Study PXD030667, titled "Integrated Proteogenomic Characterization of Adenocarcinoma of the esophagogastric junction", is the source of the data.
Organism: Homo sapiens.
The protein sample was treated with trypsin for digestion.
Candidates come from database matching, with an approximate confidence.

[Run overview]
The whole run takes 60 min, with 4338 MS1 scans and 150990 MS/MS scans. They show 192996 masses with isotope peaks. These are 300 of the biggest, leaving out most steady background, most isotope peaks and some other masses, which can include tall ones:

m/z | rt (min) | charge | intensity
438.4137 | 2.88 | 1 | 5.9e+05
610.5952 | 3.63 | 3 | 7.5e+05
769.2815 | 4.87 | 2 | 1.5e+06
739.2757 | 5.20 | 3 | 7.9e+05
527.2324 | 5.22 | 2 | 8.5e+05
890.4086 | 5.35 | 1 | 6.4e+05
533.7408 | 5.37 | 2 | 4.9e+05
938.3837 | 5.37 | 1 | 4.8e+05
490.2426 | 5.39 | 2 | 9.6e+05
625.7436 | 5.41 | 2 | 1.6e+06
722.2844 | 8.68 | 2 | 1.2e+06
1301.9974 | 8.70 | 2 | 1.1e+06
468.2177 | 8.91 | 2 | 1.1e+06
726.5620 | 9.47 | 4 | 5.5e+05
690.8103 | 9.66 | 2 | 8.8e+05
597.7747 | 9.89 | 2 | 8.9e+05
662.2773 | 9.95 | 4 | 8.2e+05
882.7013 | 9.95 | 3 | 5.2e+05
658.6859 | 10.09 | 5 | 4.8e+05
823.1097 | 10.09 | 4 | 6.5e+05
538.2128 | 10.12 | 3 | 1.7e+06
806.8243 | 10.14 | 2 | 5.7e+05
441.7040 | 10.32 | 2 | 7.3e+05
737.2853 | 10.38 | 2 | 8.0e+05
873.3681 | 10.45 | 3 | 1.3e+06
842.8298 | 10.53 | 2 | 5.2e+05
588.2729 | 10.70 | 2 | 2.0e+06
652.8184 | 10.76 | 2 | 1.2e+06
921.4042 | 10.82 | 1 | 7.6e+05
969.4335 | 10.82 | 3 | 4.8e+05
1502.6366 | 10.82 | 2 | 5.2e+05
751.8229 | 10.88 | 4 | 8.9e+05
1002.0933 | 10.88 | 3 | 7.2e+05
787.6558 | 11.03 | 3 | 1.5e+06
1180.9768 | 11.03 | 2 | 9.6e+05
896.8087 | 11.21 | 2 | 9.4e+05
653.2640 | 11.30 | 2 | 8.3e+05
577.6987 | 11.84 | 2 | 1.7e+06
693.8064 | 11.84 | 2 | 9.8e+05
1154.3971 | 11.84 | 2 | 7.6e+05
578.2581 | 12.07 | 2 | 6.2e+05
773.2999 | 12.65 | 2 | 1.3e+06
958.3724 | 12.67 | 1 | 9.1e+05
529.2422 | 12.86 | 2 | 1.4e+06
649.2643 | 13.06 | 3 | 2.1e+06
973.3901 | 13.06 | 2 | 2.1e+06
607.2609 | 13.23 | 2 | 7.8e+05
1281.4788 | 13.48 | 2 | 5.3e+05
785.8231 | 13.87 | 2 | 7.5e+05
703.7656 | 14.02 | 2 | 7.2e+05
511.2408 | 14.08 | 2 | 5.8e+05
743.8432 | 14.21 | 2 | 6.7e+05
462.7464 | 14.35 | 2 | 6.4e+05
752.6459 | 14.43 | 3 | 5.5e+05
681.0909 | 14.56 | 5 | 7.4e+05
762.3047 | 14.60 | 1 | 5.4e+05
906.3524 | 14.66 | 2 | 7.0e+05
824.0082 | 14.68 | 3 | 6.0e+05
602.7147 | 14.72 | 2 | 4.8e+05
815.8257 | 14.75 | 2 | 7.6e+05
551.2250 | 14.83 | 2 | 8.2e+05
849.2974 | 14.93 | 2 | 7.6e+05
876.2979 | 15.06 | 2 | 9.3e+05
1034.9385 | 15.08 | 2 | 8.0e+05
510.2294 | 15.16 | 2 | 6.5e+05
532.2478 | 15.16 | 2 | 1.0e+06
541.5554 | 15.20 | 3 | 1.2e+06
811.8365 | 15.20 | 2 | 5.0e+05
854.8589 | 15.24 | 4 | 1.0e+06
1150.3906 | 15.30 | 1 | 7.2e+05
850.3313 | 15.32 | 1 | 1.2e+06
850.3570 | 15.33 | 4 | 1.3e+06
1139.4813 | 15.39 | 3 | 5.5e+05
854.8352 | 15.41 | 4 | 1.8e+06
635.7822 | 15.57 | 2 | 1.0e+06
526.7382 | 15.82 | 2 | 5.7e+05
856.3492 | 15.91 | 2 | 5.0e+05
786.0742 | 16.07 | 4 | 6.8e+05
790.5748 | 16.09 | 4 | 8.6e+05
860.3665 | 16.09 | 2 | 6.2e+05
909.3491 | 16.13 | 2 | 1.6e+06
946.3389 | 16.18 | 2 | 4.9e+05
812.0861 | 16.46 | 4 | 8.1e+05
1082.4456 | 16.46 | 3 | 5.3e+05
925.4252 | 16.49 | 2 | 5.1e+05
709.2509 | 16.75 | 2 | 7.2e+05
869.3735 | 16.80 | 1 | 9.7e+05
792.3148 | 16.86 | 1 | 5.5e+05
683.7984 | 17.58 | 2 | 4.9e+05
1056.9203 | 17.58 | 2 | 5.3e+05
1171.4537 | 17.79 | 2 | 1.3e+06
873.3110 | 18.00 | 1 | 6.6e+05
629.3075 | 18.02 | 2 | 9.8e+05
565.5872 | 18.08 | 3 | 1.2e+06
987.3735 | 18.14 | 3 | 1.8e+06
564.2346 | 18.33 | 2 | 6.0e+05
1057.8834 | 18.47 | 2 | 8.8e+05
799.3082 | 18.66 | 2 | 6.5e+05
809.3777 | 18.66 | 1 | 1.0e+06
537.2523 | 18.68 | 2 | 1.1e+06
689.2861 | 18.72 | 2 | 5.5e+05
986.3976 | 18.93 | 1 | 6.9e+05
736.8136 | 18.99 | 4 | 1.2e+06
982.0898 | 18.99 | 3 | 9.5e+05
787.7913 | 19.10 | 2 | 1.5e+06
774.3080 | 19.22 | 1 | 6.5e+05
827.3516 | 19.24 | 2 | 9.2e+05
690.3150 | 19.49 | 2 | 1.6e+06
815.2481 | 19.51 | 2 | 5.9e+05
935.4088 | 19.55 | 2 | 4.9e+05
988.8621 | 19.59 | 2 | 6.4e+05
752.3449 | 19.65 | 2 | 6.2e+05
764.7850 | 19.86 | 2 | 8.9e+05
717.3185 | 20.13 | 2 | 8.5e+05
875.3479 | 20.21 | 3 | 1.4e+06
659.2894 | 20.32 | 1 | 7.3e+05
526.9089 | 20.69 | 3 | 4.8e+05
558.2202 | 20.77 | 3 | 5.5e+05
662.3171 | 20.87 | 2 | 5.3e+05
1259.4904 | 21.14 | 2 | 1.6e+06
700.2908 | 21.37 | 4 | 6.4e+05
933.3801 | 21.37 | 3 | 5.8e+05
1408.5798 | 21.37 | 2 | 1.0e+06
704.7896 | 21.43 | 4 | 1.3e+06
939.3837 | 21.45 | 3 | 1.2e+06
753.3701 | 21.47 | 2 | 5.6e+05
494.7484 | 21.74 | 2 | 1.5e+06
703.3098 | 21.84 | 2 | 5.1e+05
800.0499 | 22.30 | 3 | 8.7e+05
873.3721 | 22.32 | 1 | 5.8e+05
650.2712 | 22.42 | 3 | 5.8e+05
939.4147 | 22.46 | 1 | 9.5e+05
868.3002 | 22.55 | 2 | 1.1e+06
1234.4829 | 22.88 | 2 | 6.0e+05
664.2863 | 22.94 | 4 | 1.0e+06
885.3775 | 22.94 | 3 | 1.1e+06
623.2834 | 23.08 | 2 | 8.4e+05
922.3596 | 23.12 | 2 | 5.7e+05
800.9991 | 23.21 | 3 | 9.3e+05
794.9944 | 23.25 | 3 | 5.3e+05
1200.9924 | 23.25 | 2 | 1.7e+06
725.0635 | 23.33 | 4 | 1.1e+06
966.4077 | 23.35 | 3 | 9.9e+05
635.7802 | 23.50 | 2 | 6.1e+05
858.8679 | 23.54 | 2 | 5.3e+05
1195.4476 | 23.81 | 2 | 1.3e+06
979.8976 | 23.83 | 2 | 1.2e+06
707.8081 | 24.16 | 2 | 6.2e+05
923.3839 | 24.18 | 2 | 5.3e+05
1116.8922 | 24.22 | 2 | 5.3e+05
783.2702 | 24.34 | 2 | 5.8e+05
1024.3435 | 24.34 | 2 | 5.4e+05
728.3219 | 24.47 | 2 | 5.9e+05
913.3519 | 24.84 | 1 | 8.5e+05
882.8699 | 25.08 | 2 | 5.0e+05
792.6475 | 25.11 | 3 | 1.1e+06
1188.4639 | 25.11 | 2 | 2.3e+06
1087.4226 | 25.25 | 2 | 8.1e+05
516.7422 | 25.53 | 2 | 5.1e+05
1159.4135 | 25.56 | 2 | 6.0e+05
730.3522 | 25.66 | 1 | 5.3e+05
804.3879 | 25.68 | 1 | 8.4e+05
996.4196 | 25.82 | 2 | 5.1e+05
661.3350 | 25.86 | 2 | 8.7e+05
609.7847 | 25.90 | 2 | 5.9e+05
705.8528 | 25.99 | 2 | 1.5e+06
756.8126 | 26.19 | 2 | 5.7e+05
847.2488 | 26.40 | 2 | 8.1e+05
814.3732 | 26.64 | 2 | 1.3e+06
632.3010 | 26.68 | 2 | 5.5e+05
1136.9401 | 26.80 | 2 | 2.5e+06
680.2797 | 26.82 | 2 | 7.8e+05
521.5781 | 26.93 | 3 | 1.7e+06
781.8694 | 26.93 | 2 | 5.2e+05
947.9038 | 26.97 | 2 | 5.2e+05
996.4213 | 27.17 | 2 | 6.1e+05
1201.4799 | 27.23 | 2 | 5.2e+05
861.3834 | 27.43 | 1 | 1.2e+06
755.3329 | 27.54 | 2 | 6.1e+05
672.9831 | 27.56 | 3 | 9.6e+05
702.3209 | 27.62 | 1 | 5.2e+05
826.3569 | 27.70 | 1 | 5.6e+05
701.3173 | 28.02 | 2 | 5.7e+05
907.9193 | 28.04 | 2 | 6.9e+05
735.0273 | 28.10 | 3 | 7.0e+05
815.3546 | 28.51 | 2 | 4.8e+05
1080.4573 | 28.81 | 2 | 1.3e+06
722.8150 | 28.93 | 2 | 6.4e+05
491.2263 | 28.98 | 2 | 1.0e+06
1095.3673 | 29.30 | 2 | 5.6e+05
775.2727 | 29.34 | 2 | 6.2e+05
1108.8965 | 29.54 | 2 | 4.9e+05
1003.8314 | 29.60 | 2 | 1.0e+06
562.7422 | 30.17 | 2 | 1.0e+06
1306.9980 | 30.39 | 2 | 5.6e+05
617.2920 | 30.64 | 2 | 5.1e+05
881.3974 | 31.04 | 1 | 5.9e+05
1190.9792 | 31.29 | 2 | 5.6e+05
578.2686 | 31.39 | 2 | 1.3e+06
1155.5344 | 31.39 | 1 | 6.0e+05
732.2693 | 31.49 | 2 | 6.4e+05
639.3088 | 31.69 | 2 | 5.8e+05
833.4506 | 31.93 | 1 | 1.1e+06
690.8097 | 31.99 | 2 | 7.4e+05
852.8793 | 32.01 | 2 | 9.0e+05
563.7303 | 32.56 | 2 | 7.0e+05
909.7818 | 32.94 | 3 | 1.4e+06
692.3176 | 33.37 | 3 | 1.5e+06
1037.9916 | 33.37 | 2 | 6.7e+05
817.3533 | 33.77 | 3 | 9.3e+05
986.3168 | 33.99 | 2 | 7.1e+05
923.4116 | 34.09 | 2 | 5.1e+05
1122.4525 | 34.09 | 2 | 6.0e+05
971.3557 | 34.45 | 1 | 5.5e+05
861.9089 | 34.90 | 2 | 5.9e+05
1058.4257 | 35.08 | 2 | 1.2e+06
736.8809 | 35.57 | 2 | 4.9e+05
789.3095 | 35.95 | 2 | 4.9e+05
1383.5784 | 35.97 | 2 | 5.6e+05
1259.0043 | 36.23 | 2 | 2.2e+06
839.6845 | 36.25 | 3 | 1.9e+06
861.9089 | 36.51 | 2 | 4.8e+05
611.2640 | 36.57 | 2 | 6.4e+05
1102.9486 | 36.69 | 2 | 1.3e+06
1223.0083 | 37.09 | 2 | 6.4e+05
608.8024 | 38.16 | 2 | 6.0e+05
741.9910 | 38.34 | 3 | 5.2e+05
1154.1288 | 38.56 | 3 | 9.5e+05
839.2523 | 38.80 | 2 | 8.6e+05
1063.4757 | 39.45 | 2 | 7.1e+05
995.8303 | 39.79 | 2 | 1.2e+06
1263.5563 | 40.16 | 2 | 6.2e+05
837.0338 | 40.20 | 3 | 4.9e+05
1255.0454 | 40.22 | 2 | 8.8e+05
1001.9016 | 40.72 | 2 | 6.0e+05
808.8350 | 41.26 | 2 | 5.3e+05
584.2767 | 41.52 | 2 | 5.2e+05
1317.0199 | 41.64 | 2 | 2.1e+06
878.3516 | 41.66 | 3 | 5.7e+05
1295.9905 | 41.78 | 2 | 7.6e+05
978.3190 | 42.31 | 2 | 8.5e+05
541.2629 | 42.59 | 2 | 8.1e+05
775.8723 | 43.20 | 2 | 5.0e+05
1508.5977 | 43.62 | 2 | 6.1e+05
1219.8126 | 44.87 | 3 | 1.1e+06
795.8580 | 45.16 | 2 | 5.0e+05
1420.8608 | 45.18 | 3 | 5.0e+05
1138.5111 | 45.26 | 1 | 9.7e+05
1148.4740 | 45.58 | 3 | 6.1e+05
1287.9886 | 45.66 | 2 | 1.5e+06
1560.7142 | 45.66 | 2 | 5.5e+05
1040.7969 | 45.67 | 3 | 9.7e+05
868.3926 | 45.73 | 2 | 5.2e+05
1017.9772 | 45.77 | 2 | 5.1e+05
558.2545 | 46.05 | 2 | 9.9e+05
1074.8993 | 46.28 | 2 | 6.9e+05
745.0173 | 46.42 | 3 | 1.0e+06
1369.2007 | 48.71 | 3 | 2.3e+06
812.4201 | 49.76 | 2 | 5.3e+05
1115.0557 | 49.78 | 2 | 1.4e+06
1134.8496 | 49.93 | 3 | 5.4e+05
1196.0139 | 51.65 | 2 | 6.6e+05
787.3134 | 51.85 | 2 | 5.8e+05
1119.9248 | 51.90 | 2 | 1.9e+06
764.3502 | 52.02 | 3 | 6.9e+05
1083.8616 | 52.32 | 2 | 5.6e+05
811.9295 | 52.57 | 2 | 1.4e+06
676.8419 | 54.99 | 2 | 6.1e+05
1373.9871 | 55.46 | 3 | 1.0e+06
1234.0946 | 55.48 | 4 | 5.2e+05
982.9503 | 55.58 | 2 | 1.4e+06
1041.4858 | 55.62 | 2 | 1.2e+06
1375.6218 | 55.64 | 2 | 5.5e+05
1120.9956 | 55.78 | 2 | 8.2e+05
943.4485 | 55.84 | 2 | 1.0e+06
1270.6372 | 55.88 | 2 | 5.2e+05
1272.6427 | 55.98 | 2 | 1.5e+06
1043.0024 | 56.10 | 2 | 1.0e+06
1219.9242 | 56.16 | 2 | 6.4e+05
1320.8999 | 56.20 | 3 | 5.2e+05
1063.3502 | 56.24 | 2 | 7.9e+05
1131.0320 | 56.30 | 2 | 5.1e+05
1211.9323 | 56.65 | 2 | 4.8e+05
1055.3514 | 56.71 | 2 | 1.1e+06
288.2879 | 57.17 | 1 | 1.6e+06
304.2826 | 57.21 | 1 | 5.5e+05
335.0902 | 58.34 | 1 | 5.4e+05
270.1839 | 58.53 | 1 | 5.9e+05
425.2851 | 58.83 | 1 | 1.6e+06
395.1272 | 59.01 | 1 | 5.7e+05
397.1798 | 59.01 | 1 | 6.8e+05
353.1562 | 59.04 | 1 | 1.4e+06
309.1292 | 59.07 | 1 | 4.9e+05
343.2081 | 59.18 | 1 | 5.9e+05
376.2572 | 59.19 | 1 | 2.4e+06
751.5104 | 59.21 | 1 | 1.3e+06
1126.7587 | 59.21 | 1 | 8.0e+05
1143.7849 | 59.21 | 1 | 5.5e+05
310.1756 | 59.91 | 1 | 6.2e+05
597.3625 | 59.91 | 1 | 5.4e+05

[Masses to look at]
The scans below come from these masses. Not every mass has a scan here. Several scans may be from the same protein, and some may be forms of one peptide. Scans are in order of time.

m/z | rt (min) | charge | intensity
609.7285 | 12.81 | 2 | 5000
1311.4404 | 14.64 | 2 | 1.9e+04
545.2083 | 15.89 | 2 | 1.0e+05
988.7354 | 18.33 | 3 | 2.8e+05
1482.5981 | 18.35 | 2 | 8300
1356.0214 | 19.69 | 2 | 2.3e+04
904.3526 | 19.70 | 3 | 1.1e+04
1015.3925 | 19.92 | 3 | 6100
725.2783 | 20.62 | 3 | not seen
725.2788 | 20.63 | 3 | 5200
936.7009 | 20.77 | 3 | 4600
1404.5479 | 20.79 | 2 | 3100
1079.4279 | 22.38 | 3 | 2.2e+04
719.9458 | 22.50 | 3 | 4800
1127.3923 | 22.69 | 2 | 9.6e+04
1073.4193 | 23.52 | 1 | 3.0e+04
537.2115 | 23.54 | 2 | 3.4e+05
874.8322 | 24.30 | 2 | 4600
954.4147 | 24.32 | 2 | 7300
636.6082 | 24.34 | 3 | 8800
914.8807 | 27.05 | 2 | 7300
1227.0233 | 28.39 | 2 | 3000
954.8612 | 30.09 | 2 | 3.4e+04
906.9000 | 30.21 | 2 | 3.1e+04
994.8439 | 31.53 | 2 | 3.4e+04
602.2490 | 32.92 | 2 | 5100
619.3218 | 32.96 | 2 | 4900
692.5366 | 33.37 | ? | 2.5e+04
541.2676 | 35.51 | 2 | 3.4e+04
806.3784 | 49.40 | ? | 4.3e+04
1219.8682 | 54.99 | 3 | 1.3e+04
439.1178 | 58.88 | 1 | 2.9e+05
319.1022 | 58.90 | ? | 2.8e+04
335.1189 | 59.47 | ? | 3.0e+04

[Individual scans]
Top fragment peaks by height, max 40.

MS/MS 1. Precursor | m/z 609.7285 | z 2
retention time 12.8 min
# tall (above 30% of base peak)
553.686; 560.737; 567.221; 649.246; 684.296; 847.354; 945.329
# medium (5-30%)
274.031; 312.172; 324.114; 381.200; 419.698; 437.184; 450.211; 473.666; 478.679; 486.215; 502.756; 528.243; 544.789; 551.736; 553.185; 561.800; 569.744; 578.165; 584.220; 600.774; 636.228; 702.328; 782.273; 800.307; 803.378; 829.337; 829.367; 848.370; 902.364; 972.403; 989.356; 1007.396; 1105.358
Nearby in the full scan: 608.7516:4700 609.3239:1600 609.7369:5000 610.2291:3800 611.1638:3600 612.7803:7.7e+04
Interpreted peaks: 437.184 (b3), 528.243 (y4), 553.185 (y8(2+)), 560.737 (p-H3PO4(2+)), 684.296 (y6-H3PO4), 782.273 (y6), 847.354 (y7-H3PO4), 945.329 (y7), 1007.396 (y8-H3PO4), 1105.358 (y8)
Peptide candidates:
1) LC[Carbamidomethyl]YSS[Phospho]DHEK [80%]
2) LC[Carbamidomethyl]YS[Phospho]SDHEK [20%]
The fragments leave the site open.
Protein: Glutathione S-transferase Mu 3 (GSTM3, P21266)

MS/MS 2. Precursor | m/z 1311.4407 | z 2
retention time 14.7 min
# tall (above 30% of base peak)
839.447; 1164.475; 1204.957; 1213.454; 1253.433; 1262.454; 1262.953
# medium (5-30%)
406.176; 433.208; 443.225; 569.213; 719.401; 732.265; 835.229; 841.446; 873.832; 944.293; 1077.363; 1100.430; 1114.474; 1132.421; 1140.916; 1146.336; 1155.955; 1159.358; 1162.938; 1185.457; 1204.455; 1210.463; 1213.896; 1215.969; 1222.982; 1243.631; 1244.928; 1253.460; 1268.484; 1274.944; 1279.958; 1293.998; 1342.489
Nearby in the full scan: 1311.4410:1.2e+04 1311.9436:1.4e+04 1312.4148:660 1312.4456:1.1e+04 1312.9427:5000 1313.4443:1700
Interpreted peaks: 433.208 (y3), 732.265 (y6-H3PO4), 944.293 (y7), 1185.457 (y9), 1262.454 (p-H3PO4(2+)), 1262.953 (p-H3PO4(2+) M+1)
Peptide candidates:
1) EDKS[Phospho]DQS[Phospho]DDEKIQNS[Phospho]DDEER [45%]
Protein: RNA polymerase-associated protein LEO1 (LEO1, Q8WVC0), if the peptide is right

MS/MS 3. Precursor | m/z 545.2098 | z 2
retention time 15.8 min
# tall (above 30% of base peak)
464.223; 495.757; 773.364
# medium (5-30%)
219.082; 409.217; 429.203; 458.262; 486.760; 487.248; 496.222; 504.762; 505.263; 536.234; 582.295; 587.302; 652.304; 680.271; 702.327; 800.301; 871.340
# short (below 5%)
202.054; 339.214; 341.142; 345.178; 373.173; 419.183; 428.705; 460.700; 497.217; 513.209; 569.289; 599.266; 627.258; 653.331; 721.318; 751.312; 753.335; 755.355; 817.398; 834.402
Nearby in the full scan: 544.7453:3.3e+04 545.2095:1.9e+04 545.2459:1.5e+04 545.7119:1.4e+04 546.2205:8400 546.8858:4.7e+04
Interpreted peaks: 219.082 (b2), 345.178 (y3-H3PO4), 458.262 (y4-H3PO4), 460.700 (y8-H3PO4(2+)), 496.222 (p-H3PO4(2+)), 513.209 (p-CH4SO(2+)), 587.302 (y5-H3PO4), 702.327 (y6-H3PO4), 773.364 (y7-H3PO4), 800.301 (y6), 871.340 (y7)
Peptide candidates:
1) AM[Oxidation]ADELS[Phospho]EK [99%]
Protein: Caveolin-1 (CAV1, Q03135)

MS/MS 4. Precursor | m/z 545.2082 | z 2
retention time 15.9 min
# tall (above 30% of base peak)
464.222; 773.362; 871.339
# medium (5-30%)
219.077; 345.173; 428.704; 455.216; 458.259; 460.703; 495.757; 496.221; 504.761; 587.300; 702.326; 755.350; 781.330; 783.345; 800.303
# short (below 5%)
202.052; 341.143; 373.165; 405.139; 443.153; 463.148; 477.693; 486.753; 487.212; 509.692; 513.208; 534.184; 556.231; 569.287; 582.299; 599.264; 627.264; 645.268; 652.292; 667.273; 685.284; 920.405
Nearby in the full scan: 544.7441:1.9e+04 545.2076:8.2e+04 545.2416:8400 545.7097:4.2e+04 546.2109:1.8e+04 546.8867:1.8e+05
The same precursor as scan 3 and at about the same time. Shared peaks include scan 3's b2, y6 and y7.
Interpreted peaks: 219.077 (b2), 341.143 (b4-CH4SO), 345.173 (y3-H3PO4), 405.139 (b4), 443.153 (y3), 458.259 (y4-H3PO4), 460.703 (y8-H3PO4(2+)), 463.148 (internal-M[Oxidation]ADE), 477.693 (y8-CH4SO(2+)), 496.221 (p-H3PO4(2+)), 509.692 (y8(2+)), 513.208 (p-CH4SO(2+)), 534.184 (b5), 556.231 (y4), 587.300 (y5-H3PO4), 667.273 (y5-H2O), 685.284 (y5), 702.326 (y6-H3PO4), 773.362 (y7-H3PO4), 800.303 (y6), 871.339 (y7), 920.405 (y8-H3PO4)
Peptide candidates:
1) AM[Oxidation]ADELS[Phospho]EK [99%]
Protein: Caveolin-1 (CAV1, Q03135)

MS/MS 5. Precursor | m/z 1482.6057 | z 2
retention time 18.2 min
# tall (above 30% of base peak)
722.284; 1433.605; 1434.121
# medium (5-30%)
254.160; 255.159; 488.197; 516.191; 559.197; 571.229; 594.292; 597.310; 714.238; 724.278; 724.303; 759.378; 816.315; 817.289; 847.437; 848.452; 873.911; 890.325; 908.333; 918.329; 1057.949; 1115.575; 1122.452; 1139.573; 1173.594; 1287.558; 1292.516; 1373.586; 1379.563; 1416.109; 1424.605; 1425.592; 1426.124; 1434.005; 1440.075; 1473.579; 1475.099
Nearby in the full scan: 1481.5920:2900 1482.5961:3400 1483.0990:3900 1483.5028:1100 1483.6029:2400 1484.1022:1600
Interpreted peaks: 254.160 (b2), 516.191 (internal-PEDSS), 597.310 (b6), 722.284 (y7), 847.437 (b8), 890.325 (y9-H2O), 908.333 (y9), 1292.516 (b23(2+)), 1379.563 (b25(2+)), 1433.605 (p-H3PO4(2+)), 1473.579 (p-H2O(2+))
Peptide candidates:
1) RPGTQGHLGPEKEEEES[Phospho]DGEPEDSSTS [90%]
Protein: DIS3-like exonuclease 2 (DIS3L2, Q8IYB7)

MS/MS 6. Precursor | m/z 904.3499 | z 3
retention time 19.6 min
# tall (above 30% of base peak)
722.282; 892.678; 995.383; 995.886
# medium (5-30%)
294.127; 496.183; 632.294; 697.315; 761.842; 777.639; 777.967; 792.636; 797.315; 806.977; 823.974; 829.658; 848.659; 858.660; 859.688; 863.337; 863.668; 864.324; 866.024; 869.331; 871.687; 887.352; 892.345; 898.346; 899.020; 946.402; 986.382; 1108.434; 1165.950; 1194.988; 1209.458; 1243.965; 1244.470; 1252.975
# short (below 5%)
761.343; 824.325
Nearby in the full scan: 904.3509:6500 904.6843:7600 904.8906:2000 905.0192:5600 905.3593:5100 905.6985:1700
Relative to scan 5, the neutral mass is about 253.17 Da lighter. The peaks in common include that scan's y7. Moved by the same mass, divided by the ion's charge: that scan's b23(2+) to 1165.950 (b21(2+) here), b25(2+) to 1252.975 (b23(2+) here).
Interpreted peaks: 294.127 (y3), 496.183 (y5), 632.294 (b12(2+)), 722.282 (y7), 761.343 (b14(2+)), 761.842 (b14(2+) M+1), 871.687 (p-H3PO4(3+)), 898.346 (p-H2O(3+)), 946.402 (b18-H3PO4(2+)), 986.382 (b18-H2O(2+)), 995.383 (b18(2+)), 995.886 (b18(2+) M+1), 1108.434 (b20(2+)), 1165.950 (b21(2+)), 1209.458 (b22(2+)), 1243.965 (b23-H2O(2+)), 1244.470 (b23-NH3(2+)), 1252.975 (b23(2+))
Peptide candidates:
1) GTQGHLGPEKEEEES[Phospho]DGEPEDSSTS [85%]
Protein: DIS3-like exonuclease 2 (DIS3L2, Q8IYB7)

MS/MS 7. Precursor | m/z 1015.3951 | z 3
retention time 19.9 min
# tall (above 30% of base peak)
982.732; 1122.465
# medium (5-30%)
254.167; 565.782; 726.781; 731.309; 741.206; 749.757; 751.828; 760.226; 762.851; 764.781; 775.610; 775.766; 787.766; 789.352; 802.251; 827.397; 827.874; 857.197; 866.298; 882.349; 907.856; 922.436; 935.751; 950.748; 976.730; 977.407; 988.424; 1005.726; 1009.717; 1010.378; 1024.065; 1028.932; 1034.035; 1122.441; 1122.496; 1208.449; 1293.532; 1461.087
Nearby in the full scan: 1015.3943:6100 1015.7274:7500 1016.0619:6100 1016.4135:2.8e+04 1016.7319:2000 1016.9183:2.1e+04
Interpreted peaks: 565.782 (b11(2+)), 802.251 (y7), 922.436 (b17-H3PO4(2+)), 982.732 (p-H3PO4(3+)), 1009.717 (p-NH3(3+)), 1028.932 (b18(2+)), 1461.087 (b26-H2O(2+))
Peptide candidates:
1) RPGTQGHLGPEKEEEES[Phospho]DGEPEDS[Phospho]STS [20%]
2) RPGTQGHLGPEKEEEES[Phospho]DGEPEDSS[Phospho]TS [15%]
3) RPGTQGHLGPEKEEEES[Phospho]DGEPEDSST[Phospho]S [5%]
4) RPGT[Phospho]QGHLGPEKEEEESDGEPEDS[Phospho]STS [5%]
The fragments leave the site open.
Protein: DIS3-like exonuclease 2 (DIS3L2, Q8IYB7), if the peptide is right

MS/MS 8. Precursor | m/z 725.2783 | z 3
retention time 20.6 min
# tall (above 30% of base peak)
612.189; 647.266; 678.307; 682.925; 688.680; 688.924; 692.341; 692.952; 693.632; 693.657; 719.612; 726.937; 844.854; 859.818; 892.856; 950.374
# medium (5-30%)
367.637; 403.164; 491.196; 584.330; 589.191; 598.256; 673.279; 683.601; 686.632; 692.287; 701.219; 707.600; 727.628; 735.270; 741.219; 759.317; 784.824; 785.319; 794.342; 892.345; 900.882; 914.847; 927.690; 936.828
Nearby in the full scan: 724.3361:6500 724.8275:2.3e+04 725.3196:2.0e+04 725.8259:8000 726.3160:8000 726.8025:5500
Interpreted peaks: 491.196 (b4), 589.191 (b5-NH3), 598.256 (y9(2+)), 678.307 (y11-H3PO4(2+)), 701.219 (y5), 719.612 (p-NH3(3+)), 784.824 (y12(2+)), 785.319 (y12(2+) M+1), 892.856 (y14(2+)), 900.882 (y15-H3PO4(2+))
Peptide candidates:
1) M[Oxidation]QNTDDEERPQLS[Phospho]DDER [90%]
Protein: RNA polymerase-associated protein LEO1 (LEO1, Q8WVC0)

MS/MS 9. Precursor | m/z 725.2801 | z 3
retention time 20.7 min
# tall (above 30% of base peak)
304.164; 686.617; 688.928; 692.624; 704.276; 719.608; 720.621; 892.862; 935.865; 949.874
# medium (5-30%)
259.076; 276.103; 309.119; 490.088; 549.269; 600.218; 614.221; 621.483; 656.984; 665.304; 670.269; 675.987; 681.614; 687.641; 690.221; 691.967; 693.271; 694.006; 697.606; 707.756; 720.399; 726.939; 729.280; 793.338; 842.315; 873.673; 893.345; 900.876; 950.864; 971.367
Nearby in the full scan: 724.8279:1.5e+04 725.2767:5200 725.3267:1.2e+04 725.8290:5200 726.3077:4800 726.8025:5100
Interpreted peaks: 259.076 (b2-NH3), 276.103 (b2), 304.164 (y2), 549.269 (y9-H3PO4(2+)), 692.624 (p-H3PO4(3+)), 719.608 (p-NH3(3+)), 793.338 (y13-H3PO4(2+)), 842.315 (y13(2+)), 892.862 (y14(2+)), 900.876 (y15-H3PO4(2+)), 935.865 (b15(2+)), 949.874 (y15(2+))
Peptide candidates:
1) M[Oxidation]QNTDDEERPQLS[Phospho]DDER [90%]
Protein: RNA polymerase-associated protein LEO1 (LEO1, Q8WVC0)

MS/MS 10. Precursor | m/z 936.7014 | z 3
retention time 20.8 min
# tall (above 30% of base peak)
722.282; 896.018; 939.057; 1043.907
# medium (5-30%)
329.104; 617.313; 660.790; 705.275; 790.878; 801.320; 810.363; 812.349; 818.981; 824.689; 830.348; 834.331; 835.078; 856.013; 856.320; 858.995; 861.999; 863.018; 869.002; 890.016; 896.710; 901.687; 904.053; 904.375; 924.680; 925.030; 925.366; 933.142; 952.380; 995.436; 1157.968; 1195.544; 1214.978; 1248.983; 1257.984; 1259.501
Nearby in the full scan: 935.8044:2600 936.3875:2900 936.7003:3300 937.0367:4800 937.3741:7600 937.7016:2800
Interpreted peaks: 722.282 (y7), 904.053 (p-H3PO4(3+)), 1043.907 (b19(2+)), 1248.983 (b23-H2O(2+)), 1257.984 (b23(2+))
Peptide candidates:
1) PGTQGHLGPEKEEEES[Phospho]DGEPEDSSTS [45%]
2) PGT[Phospho]QGHLGPEKEEEESDGEPEDSSTS [15%]
The fragments leave the site open.
Protein: DIS3-like exonuclease 2 (DIS3L2, Q8IYB7), if the peptide is right

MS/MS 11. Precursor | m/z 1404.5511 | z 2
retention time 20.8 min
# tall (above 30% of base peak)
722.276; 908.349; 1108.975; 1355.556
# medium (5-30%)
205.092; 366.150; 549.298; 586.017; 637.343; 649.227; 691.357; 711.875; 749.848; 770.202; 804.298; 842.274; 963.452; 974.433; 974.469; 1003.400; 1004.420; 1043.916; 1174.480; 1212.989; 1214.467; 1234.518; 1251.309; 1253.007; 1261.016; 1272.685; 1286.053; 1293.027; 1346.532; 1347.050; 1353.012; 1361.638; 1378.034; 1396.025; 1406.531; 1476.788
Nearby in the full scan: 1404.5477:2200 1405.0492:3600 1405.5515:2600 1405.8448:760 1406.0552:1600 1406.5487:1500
Compared with scan 6, the neutral mass is about 97.06 Da heavier. Shared peaks include that scan's y7. Shifted by that mass, divided by the ion's charge: that scan's b18(2+) to 1043.916 (b19(2+) here), b21(2+) to 1214.467 (b22(2+) here).
Interpreted peaks: 691.357 (b7), 722.276 (y7), 908.349 (y9), 974.469 (b10), 1043.916 (b19(2+)), 1214.467 (b22(2+)), 1355.556 (p-H3PO4(2+)), 1396.025 (p-NH3(2+))
Peptide candidates:
1) PGTQGHLGPEKEEEES[Phospho]DGEPEDSSTS [60%]
Protein: DIS3-like exonuclease 2 (DIS3L2, Q8IYB7), if the peptide is right

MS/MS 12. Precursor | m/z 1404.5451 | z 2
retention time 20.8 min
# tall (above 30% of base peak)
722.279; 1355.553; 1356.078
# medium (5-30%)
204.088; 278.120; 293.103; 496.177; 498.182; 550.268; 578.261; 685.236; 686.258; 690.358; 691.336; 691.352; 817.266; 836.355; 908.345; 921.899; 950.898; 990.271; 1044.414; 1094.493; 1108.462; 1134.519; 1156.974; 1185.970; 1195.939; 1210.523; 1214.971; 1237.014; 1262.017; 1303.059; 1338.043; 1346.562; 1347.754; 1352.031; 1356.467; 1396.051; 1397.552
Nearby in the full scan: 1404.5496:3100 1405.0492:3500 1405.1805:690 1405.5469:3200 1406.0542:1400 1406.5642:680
Interpreted peaks: 578.261 (b6), 691.352 (b7), 722.279 (y7), 908.345 (y9), 950.898 (b17(2+)), 1156.974 (b21(2+)), 1303.059 (b25-H3PO4(2+)), 1352.031 (b25(2+)), 1355.553 (p-H3PO4(2+)), 1396.051 (p-NH3(2+))
Peptide candidates:
1) PGTQGHLGPEKEEEES[Phospho]DGEPEDSSTS [60%]
Protein: DIS3-like exonuclease 2 (DIS3L2, Q8IYB7), if the peptide is right

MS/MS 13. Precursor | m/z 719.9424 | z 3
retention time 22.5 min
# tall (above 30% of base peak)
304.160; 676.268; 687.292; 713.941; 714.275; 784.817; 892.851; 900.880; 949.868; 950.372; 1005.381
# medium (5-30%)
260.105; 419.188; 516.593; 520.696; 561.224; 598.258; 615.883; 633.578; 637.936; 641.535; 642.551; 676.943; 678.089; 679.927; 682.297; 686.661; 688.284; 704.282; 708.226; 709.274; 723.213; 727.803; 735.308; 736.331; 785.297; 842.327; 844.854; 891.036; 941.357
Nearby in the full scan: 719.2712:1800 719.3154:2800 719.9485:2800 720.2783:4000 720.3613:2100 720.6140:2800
Against scan 8, this peptide measures about 16.01 Da lighter. Shared peaks include that scan's y9(2+), y12(2+) and y14(2+).
Interpreted peaks: 260.105 (b2), 304.160 (y2), 419.188 (y3), 598.258 (y9(2+)), 676.268 (y16(3+)), 687.292 (p-H3PO4(3+)), 713.941 (p-H2O(3+)), 714.275 (p-NH3(3+)), 784.817 (y12(2+)), 842.327 (y13(2+)), 892.851 (y14(2+)), 900.880 (y15-H3PO4(2+)), 941.357 (y15-NH3(2+)), 949.868 (y15(2+)), 950.372 (y15(2+) M+1), 1005.381 (y16-NH3(2+))
Peptide candidates:
1) MQNTDDEERPQLS[Phospho]DDER [90%]
Protein: RNA polymerase-associated protein LEO1 (LEO1, Q8WVC0)

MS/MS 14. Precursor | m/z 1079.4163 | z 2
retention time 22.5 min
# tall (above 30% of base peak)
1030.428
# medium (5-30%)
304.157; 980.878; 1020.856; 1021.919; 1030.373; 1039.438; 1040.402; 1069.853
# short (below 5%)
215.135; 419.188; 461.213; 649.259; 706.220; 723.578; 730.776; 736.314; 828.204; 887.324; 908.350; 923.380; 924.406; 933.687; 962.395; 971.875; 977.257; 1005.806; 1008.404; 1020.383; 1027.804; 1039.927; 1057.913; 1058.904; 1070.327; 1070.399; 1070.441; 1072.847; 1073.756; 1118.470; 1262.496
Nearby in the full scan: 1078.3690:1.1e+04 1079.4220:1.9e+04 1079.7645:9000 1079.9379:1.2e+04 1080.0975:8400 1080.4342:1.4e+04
Interpreted peaks: 304.157 (y2), 419.188 (y3), 1030.428 (p-H3PO4(2+)), 1070.399 (p-H2O(2+))
Peptide candidates:
1) MQNTDDEERPQLS[Phospho]DDER [35%]
2) MQNT[Phospho]DDEERPQLSDDER [25%]
The fragments leave the site open.
Protein: RNA polymerase-associated protein LEO1 (LEO1, Q8WVC0), if the peptide is right

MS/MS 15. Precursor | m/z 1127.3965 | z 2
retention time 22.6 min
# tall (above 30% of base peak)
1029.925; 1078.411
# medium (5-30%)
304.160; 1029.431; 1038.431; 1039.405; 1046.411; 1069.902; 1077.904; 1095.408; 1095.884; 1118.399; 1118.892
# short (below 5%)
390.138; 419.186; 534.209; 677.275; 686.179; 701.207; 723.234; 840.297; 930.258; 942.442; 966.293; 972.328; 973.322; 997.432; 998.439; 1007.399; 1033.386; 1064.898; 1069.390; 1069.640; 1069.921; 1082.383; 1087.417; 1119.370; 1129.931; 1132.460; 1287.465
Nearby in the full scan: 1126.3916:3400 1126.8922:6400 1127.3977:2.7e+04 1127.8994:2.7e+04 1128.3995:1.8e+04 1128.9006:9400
Interpreted peaks: 304.160 (y2), 390.138 (b3), 419.186 (y3), 534.209 (y4), 686.179 (b5), 701.207 (y5), 930.258 (b7), 1039.405 (y8), 1078.411 (p-H3PO4(2+)), 1118.399 (p-H2O(2+)), 1118.892 (p-NH3(2+))
Peptide candidates:
1) M[Oxidation]QNT[Phospho]DDEERPQLS[Phospho]DDER [99%]
Protein: RNA polymerase-associated protein LEO1 (LEO1, Q8WVC0)

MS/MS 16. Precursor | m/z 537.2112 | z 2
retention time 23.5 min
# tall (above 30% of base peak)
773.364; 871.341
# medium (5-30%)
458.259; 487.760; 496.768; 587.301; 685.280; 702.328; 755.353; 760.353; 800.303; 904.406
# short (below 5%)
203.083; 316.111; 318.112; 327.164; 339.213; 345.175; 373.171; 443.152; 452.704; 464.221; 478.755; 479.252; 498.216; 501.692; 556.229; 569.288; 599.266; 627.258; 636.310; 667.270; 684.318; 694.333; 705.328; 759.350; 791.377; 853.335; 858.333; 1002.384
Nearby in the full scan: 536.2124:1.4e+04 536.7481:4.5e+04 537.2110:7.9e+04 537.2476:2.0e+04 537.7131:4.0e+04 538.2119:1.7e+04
Relative to scan 4, this peptide measures about 15.99 Da lighter. Recurring here: that scan's y3, y4, y5, y6 and y7. Shifted by that mass, divided by the ion's charge: that scan's b2 to 203.083, y8(2+) to 501.692.
Interpreted peaks: 203.083 (b2), 316.111 (internal-ADE), 318.112 (internal-MAD), 345.175 (y3-H3PO4), 443.152 (y3), 452.704 (y8-H3PO4(2+)), 458.259 (y4-H3PO4), 501.692 (y8(2+)), 556.229 (y4), 587.301 (y5-H3PO4), 667.270 (y5-H2O), 685.280 (y5), 702.328 (y6-H3PO4), 773.364 (y7-H3PO4), 800.303 (y6), 853.335 (y7-H2O), 871.341 (y7), 904.406 (y8-H3PO4), 1002.384 (y8)
Peptide candidates:
1) AMADELS[Phospho]EK [99%]
Protein: Caveolin-1 (CAV1, Q03135)

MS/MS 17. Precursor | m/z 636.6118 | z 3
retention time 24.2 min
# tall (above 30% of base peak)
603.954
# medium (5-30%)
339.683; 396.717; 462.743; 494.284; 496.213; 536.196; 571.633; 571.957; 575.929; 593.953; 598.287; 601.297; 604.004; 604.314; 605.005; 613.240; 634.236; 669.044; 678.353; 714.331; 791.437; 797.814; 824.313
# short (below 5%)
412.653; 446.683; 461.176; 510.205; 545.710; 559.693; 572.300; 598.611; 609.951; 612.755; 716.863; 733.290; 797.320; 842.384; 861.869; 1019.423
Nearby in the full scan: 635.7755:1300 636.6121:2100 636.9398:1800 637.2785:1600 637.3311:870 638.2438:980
Interpreted peaks: 339.683 (y6(2+)), 494.284 (y9(2+)), 510.205 (b10-H3PO4(2+)), 603.954 (p-H3PO4(3+)), 678.353 (y6), 714.331 (y13(2+)), 791.437 (y7), 797.320 (b14(2+)), 797.814 (b14(2+) M+1), 861.869 (y15(2+)), 1019.423 (b10-H3PO4)
Peptide candidates:
1) ANS[Phospho]KSEGS[Phospho]PVLPHEPAK [60%]
2) ANSKS[Phospho]EGS[Phospho]PVLPHEPAK [15%]
3) ANS[Phospho]KS[Phospho]EGSPVLPHEPAK [15%]
The fragments leave the site open.
Protein: TRAF2 and NCK-interacting protein kinase (TNIK, Q9UKE5)

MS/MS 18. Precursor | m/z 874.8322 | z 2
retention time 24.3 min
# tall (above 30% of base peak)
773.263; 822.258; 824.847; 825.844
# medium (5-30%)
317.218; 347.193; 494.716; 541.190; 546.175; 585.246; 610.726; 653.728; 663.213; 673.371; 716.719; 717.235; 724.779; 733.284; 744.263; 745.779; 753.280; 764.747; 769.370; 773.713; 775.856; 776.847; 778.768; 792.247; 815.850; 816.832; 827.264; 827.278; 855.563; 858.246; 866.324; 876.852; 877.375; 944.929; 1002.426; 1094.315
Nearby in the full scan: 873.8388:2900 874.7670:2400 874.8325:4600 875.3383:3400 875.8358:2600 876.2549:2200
Interpreted peaks: 317.218 (y3), 663.213 (b5), 716.719 (b11(2+)), 744.263 (y12-H2O(2+)), 753.280 (y12(2+)), 825.844 (p-H3PO4(2+)), 866.324 (p-NH3(2+))
Peptide candidates:
1) KDHS[Phospho]DS[Phospho]DDQMLVAK [60%]
Protein: G patch domain-containing protein 2 (GPATCH2, Q9NW75), if the peptide is right

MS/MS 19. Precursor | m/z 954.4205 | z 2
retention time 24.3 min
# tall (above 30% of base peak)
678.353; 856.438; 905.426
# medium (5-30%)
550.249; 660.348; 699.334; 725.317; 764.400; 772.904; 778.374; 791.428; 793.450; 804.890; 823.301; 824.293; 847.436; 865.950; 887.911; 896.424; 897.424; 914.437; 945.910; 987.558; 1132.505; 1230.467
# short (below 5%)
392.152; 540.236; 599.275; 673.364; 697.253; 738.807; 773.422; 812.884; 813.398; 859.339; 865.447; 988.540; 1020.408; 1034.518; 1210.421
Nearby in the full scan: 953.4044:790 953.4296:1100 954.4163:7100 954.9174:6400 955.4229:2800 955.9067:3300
Interpreted peaks: 599.275 (b6-H3PO4), 660.348 (y6-H2O), 673.364 (internal-PVLPHE), 678.353 (y6), 697.253 (b6), 773.422 (y7-H2O), 778.374 (y14(2+)), 791.428 (y7), 812.884 (y15-H3PO4(2+)), 823.301 (b8-H3PO4), 905.426 (p-H3PO4(2+)), 945.910 (p-NH3(2+)), 987.558 (y9), 1132.505 (b11-H3PO4), 1230.467 (b11)
Peptide candidates:
1) ANS[Phospho]KSEGS[Phospho]PVLPHEPAK [75%]
2) ANSKS[Phospho]EGS[Phospho]PVLPHEPAK [10%]
The fragments leave the site open.
Protein: TRAF2 and NCK-interacting protein kinase (TNIK, Q9UKE5)

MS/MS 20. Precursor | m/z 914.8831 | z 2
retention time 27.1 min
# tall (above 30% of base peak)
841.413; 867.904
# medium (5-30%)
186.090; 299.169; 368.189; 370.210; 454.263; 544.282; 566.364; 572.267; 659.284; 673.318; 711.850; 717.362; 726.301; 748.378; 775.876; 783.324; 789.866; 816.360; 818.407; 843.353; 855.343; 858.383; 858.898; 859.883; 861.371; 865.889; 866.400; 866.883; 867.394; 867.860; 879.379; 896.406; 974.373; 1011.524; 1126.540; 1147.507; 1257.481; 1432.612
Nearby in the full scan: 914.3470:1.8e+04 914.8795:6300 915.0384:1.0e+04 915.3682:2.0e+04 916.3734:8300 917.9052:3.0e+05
Interpreted peaks: 186.090 (b2), 299.169 (b3), 370.210 (b4), 454.263 (y4-H2O), 572.267 (b6), 855.343 (y7), 865.889 (p-H3PO4(2+)), 1257.481 (y11), 1432.612 (y14-H3PO4)
Peptide candidates:
1) NAIASDSEADS[Phospho]DTEVPK [50%]
2) NAIASDSEADSDT[Phospho]EVPK [35%]
The fragments leave the site open.
Protein: RNA polymerase-associated protein LEO1 (LEO1, Q8WVC0)

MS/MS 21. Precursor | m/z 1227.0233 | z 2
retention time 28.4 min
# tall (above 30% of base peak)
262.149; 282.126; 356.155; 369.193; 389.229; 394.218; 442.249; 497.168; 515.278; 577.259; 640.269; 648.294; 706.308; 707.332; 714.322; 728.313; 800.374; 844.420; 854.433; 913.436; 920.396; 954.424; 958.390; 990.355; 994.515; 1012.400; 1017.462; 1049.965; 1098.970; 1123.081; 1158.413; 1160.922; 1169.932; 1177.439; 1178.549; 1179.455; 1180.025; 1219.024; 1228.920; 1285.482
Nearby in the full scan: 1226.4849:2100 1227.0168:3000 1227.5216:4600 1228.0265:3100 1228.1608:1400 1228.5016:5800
Interpreted peaks: 262.149 (y2), 577.259 (y5), 648.294 (y6), 844.420 (y8), 913.436 (y9-H3PO4), 954.424 (b11-NH3)
Peptide candidates:
1) DAAASASTPAQAPTSDS[Phospho]PVAEDASR [55%]
Protein: FAD-linked sulfhydryl oxidase ALR (GFER, P55789), if the peptide is right

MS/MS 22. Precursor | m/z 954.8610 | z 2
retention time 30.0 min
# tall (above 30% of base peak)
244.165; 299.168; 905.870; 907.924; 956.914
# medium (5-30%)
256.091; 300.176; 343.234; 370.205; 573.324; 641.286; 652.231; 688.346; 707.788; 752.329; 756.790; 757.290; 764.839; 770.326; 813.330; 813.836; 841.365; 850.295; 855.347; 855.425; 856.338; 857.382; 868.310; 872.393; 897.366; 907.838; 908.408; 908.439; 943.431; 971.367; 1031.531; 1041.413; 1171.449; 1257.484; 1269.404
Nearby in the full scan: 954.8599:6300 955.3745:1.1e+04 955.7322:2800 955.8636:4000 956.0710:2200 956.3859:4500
Interpreted peaks: 244.165 (y2), 299.168 (b3), 343.234 (y3), 370.205 (b4), 573.324 (y5), 641.286 (b7-H3PO4), 652.231 (b6), 688.346 (y6), 756.790 (y14-H3PO4(2+)), 757.290 (y14-H3PO4(2+) M+1), 770.326 (b8-H3PO4), 813.330 (y15-H3PO4(2+)), 813.836 (y15-H3PO4(2+) M+1), 841.365 (b9-H3PO4), 850.295 (b8-H2O), 855.347 (y7), 868.310 (b8), 872.393 (y8-H3PO4), 905.870 (p-H3PO4(2+)), 943.431 (y9-H3PO4), 1041.413 (y9), 1257.484 (y11)
Peptide candidates:
1) NAIAS[Phospho]DSEADS[Phospho]DTEVPK [98%]
Protein: RNA polymerase-associated protein LEO1 (LEO1, Q8WVC0)

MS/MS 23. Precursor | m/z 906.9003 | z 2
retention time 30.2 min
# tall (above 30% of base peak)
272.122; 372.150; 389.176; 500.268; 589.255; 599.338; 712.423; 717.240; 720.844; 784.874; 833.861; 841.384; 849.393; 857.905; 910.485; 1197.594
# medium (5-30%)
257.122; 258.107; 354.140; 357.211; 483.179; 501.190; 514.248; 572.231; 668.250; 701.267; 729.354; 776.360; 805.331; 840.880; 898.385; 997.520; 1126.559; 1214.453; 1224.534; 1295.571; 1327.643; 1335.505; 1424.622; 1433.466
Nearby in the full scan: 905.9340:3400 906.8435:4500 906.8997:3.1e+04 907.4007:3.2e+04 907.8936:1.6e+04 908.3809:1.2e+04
Interpreted peaks: 257.122 (y2-H2O), 258.107 (y2-NH3), 372.150 (y3-NH3), 389.176 (y3), 500.268 (b4), 501.190 (y4-NH3), 572.231 (y5-NH3), 589.255 (y5), 599.338 (b5), 701.267 (y6-NH3), 712.423 (b6), 720.844 (b13-H3PO4(2+)), 784.874 (b14-H3PO4(2+)), 805.331 (y7), 833.861 (b14(2+)), 857.905 (p-H3PO4(2+)), 898.385 (p-NH3(2+)), 910.485 (b8-H3PO4), 997.520 (b9-H3PO4), 1126.559 (b10-H3PO4), 1197.594 (b11-H3PO4), 1214.453 (y10), 1224.534 (b10), 1295.571 (b11), 1424.622 (b12)
Peptide candidates:
1) IKEEVLS[Phospho]ESEAENQQ [98%]
Protein: Anaphase-promoting complex subunit 4 (ANAPC4, Q9UJX5)

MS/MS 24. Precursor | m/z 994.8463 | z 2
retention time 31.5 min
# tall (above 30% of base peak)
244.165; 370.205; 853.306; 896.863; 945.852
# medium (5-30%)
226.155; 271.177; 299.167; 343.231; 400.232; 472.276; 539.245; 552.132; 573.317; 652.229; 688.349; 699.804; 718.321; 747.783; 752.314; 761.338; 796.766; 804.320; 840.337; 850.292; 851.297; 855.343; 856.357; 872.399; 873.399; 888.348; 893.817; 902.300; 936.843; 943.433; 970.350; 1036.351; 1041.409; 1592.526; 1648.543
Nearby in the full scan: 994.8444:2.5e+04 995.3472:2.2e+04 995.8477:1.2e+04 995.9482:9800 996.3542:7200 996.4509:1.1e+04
Compared with scan 22, the neutral mass is about 79.97 Da heavier. Recurring here: scan 22's b4, b6, y2, y3, y5, y6, y7 and y9.
Interpreted peaks: 226.155 (y2-H2O), 244.165 (y2), 271.177 (a3), 299.167 (b3), 343.231 (y3), 370.205 (b4), 472.276 (y4), 573.317 (y5), 652.229 (b6), 688.349 (y6), 796.766 (y14-H3PO4(2+)), 850.292 (b8-H3PO4), 853.306 (y15-H3PO4(2+)), 855.343 (y7), 872.399 (y8-H3PO4), 873.399 (y8-H3PO4 M+1), 902.300 (y15(2+)), 943.433 (y9-H3PO4), 945.852 (p-H3PO4(2+)), 1036.351 (b10-H3PO4), 1041.409 (y9), 1592.526 (y14-H3PO4)
Peptide candidates:
1) NAIAS[Phospho]DS[Phospho]EADS[Phospho]DTEVPK [98%]
Protein: RNA polymerase-associated protein LEO1 (LEO1, Q8WVC0)

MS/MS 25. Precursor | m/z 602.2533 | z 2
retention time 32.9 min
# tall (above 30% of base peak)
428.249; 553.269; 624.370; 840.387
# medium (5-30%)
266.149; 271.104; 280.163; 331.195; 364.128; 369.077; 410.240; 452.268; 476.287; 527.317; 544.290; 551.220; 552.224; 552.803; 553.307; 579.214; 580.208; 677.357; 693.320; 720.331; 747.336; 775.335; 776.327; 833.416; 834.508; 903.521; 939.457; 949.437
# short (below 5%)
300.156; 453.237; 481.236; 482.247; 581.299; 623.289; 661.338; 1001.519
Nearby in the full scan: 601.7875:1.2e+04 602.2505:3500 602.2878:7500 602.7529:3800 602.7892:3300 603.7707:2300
Interpreted peaks: 266.149 (b3-H3PO4), 364.128 (b3), 553.269 (p-H3PO4(2+)), 693.320 (y6), 840.387 (y7), 939.457 (y8)
Peptide candidates:
1) S[Phospho]PVFAC[Carbamidomethyl]SVEK [90%]
Protein: Isoform 2 of Epsin-1 (EPN1, Q9Y6I3-1)

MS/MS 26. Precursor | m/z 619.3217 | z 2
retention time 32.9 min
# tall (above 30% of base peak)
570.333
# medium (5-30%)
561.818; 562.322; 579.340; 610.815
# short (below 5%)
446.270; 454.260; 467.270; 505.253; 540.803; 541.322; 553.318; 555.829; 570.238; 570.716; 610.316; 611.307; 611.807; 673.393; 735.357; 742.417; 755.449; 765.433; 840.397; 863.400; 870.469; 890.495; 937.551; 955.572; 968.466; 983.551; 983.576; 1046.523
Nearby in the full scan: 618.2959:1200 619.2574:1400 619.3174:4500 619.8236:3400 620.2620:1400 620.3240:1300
Interpreted peaks: 446.270 (y4), 467.270 (b4-H3PO4), 570.333 (p-H3PO4(2+)), 610.316 (p-H2O(2+)), 610.815 (p-NH3(2+)), 673.393 (y7), 735.357 (b6), 742.417 (y8-H3PO4), 765.433 (b8-H3PO4), 840.397 (y8), 863.400 (b8), 870.469 (y9-H3PO4), 968.466 (y9), 983.576 (y10-H3PO4), 1046.523 (b10-NH3)
Peptide candidates:
1) RIQS[Phospho]GLGALSR [99%]
Protein: Caveolae-associated protein 3 (CAVIN3, Q969G5)

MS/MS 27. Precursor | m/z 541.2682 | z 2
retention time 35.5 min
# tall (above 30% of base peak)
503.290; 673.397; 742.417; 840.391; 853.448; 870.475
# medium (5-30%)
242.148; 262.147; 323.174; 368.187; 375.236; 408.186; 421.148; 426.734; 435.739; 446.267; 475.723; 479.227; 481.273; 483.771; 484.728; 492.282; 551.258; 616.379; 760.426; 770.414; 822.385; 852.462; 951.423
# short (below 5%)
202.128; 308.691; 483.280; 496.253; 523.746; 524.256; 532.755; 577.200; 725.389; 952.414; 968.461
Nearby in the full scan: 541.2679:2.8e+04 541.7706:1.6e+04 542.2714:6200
Compared with scan 26, this peptide measures about 156.11 Da lighter. The peaks in common include that scan's y4, y7, y8 and y9.
Interpreted peaks: 242.148 (b2), 262.147 (y2), 308.691 (y6(2+)), 368.187 (b4-H3PO4), 375.236 (y3), 435.739 (y9-H3PO4(2+)), 446.267 (y4), 475.723 (y9-H2O(2+)), 481.273 (b5-H3PO4), 484.728 (y9(2+)), 492.282 (p-H3PO4(2+)), 503.290 (y5), 532.755 (p-NH3(2+)), 616.379 (y6), 673.397 (y7), 742.417 (y8-H3PO4), 822.385 (y8-H2O), 840.391 (y8), 870.475 (y9-H3PO4), 951.423 (y9-NH3), 968.461 (y9)
Peptide candidates:
1) IQS[Phospho]GLGALSR [99%]
Protein: Caveolae-associated protein 3 (CAVIN3, Q969G5)

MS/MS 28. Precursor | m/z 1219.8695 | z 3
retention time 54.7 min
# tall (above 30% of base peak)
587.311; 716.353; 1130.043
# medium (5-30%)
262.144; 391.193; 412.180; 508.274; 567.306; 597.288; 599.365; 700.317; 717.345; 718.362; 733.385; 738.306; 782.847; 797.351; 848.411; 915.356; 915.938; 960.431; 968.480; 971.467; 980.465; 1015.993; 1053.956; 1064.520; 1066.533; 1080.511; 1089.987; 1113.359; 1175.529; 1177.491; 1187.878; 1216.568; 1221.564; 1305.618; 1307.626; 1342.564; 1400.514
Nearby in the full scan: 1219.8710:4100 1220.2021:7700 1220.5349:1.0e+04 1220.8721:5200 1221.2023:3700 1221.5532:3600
Interpreted peaks: 391.193 (y3), 412.180 (internal-PADQ), 508.274 (b5), 587.311 (y5), 597.288 (internal-PEQLE), 716.353 (y6), 733.385 (b8), 848.411 (b9), 1305.618 (b13), 1400.514 (y12)
Peptide candidates:
1) APEPLGPADQSELGPEQLEAEVGESS[Phospho]DEEPVESR [55%]
2) APEPLGPADQSELGPEQLEAEVGES[Phospho]SDEEPVESR [30%]
The fragments leave the site open.
Protein: Caveolae-associated protein 3 (CAVIN3, Q969G5)

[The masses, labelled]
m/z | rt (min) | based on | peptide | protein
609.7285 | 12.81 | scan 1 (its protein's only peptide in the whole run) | LC[Carbamidomethyl]YSS[Phospho]DHEK (site uncertain) | GSTM3 (rests on one peptide)
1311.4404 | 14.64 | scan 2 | EDKS[Phospho]DQS[Phospho]DDEKIQNS[Phospho]DDEER (only a guess) | LEO1, if the peptide is right
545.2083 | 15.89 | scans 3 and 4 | AM[Oxidation]ADELS[Phospho]EK | CAV1
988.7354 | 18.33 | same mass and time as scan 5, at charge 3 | RPGTQGHLGPEKEEEES[Phospho]DGEPEDSSTS | DIS3L2
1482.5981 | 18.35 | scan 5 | RPGTQGHLGPEKEEEES[Phospho]DGEPEDSSTS | DIS3L2
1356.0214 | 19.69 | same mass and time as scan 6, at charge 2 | GTQGHLGPEKEEEES[Phospho]DGEPEDSSTS | DIS3L2
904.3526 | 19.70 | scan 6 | GTQGHLGPEKEEEES[Phospho]DGEPEDSSTS | DIS3L2
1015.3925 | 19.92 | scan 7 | RPGTQGHLGPEKEEEES[Phospho]DGEPEDS[Phospho]STS (only a guess) | DIS3L2, if the peptide is right
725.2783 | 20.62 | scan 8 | M[Oxidation]QNTDDEERPQLS[Phospho]DDER | LEO1
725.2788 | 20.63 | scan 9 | M[Oxidation]QNTDDEERPQLS[Phospho]DDER | LEO1
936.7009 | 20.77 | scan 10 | PGTQGHLGPEKEEEES[Phospho]DGEPEDSSTS (only a guess) | DIS3L2, if the peptide is right
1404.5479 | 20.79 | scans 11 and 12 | PGTQGHLGPEKEEEES[Phospho]DGEPEDSSTS (uncertain) | DIS3L2, if the peptide is right
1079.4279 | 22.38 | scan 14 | MQNTDDEERPQLS[Phospho]DDER (only a guess) | LEO1, if the peptide is right
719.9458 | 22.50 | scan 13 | MQNTDDEERPQLS[Phospho]DDER | LEO1
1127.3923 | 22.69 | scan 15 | M[Oxidation]QNT[Phospho]DDEERPQLS[Phospho]DDER | LEO1
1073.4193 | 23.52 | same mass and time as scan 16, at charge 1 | AMADELS[Phospho]EK | CAV1
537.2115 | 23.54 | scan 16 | AMADELS[Phospho]EK | CAV1
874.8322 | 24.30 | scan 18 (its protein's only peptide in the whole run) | KDHS[Phospho]DS[Phospho]DDQMLVAK (uncertain) | GPATCH2, if the peptide is right (rests on one peptide)
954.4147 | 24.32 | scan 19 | ANS[Phospho]KSEGS[Phospho]PVLPHEPAK (site uncertain) | TNIK
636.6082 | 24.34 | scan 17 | ANS[Phospho]KSEGS[Phospho]PVLPHEPAK (site uncertain) | TNIK
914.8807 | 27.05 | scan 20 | NAIASDSEADS[Phospho]DTEVPK (site uncertain) | LEO1
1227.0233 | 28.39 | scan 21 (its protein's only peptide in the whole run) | DAAASASTPAQAPTSDS[Phospho]PVAEDASR (uncertain) | GFER, if the peptide is right (rests on one peptide)
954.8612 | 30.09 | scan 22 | NAIAS[Phospho]DSEADS[Phospho]DTEVPK | LEO1
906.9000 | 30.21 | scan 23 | IKEEVLS[Phospho]ESEAENQQ | ANAPC4
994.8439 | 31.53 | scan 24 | NAIAS[Phospho]DS[Phospho]EADS[Phospho]DTEVPK | LEO1
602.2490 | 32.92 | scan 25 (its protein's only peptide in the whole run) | S[Phospho]PVFAC[Carbamidomethyl]SVEK | EPN1 (rests on one peptide)
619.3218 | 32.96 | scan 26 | RIQS[Phospho]GLGALSR | CAVIN3
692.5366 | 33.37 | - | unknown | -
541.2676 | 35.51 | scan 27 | IQS[Phospho]GLGALSR | CAVIN3
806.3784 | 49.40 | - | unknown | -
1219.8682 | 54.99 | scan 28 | APEPLGPADQSELGPEQLEAEVGESS[Phospho]DEEPVESR (site uncertain) | CAVIN3
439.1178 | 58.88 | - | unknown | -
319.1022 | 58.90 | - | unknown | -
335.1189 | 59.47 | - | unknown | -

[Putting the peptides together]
- Scans 5 and 6: 2 peptides of DIS3-like exonuclease 2 (DIS3L2, Q8IYB7). These scans cover residues 859-885 of its 885 residues. Scans 7, 10, 11 and 12 may belong here too.
- Scans 8, 9, 13, 15, 20, 22 and 24: 2 peptides of RNA polymerase-associated protein LEO1 (LEO1, Q8WVC0). These scans cover residues 185-201 and 290-306 of its 666 residues. Scans 2 and 14 may belong here too.
- Scans 26, 27 and 28: 3 peptides of Caveolae-associated protein 3 (CAVIN3, Q969G5). These scans cover residues 59-69 and 141-174 of its 261 residues.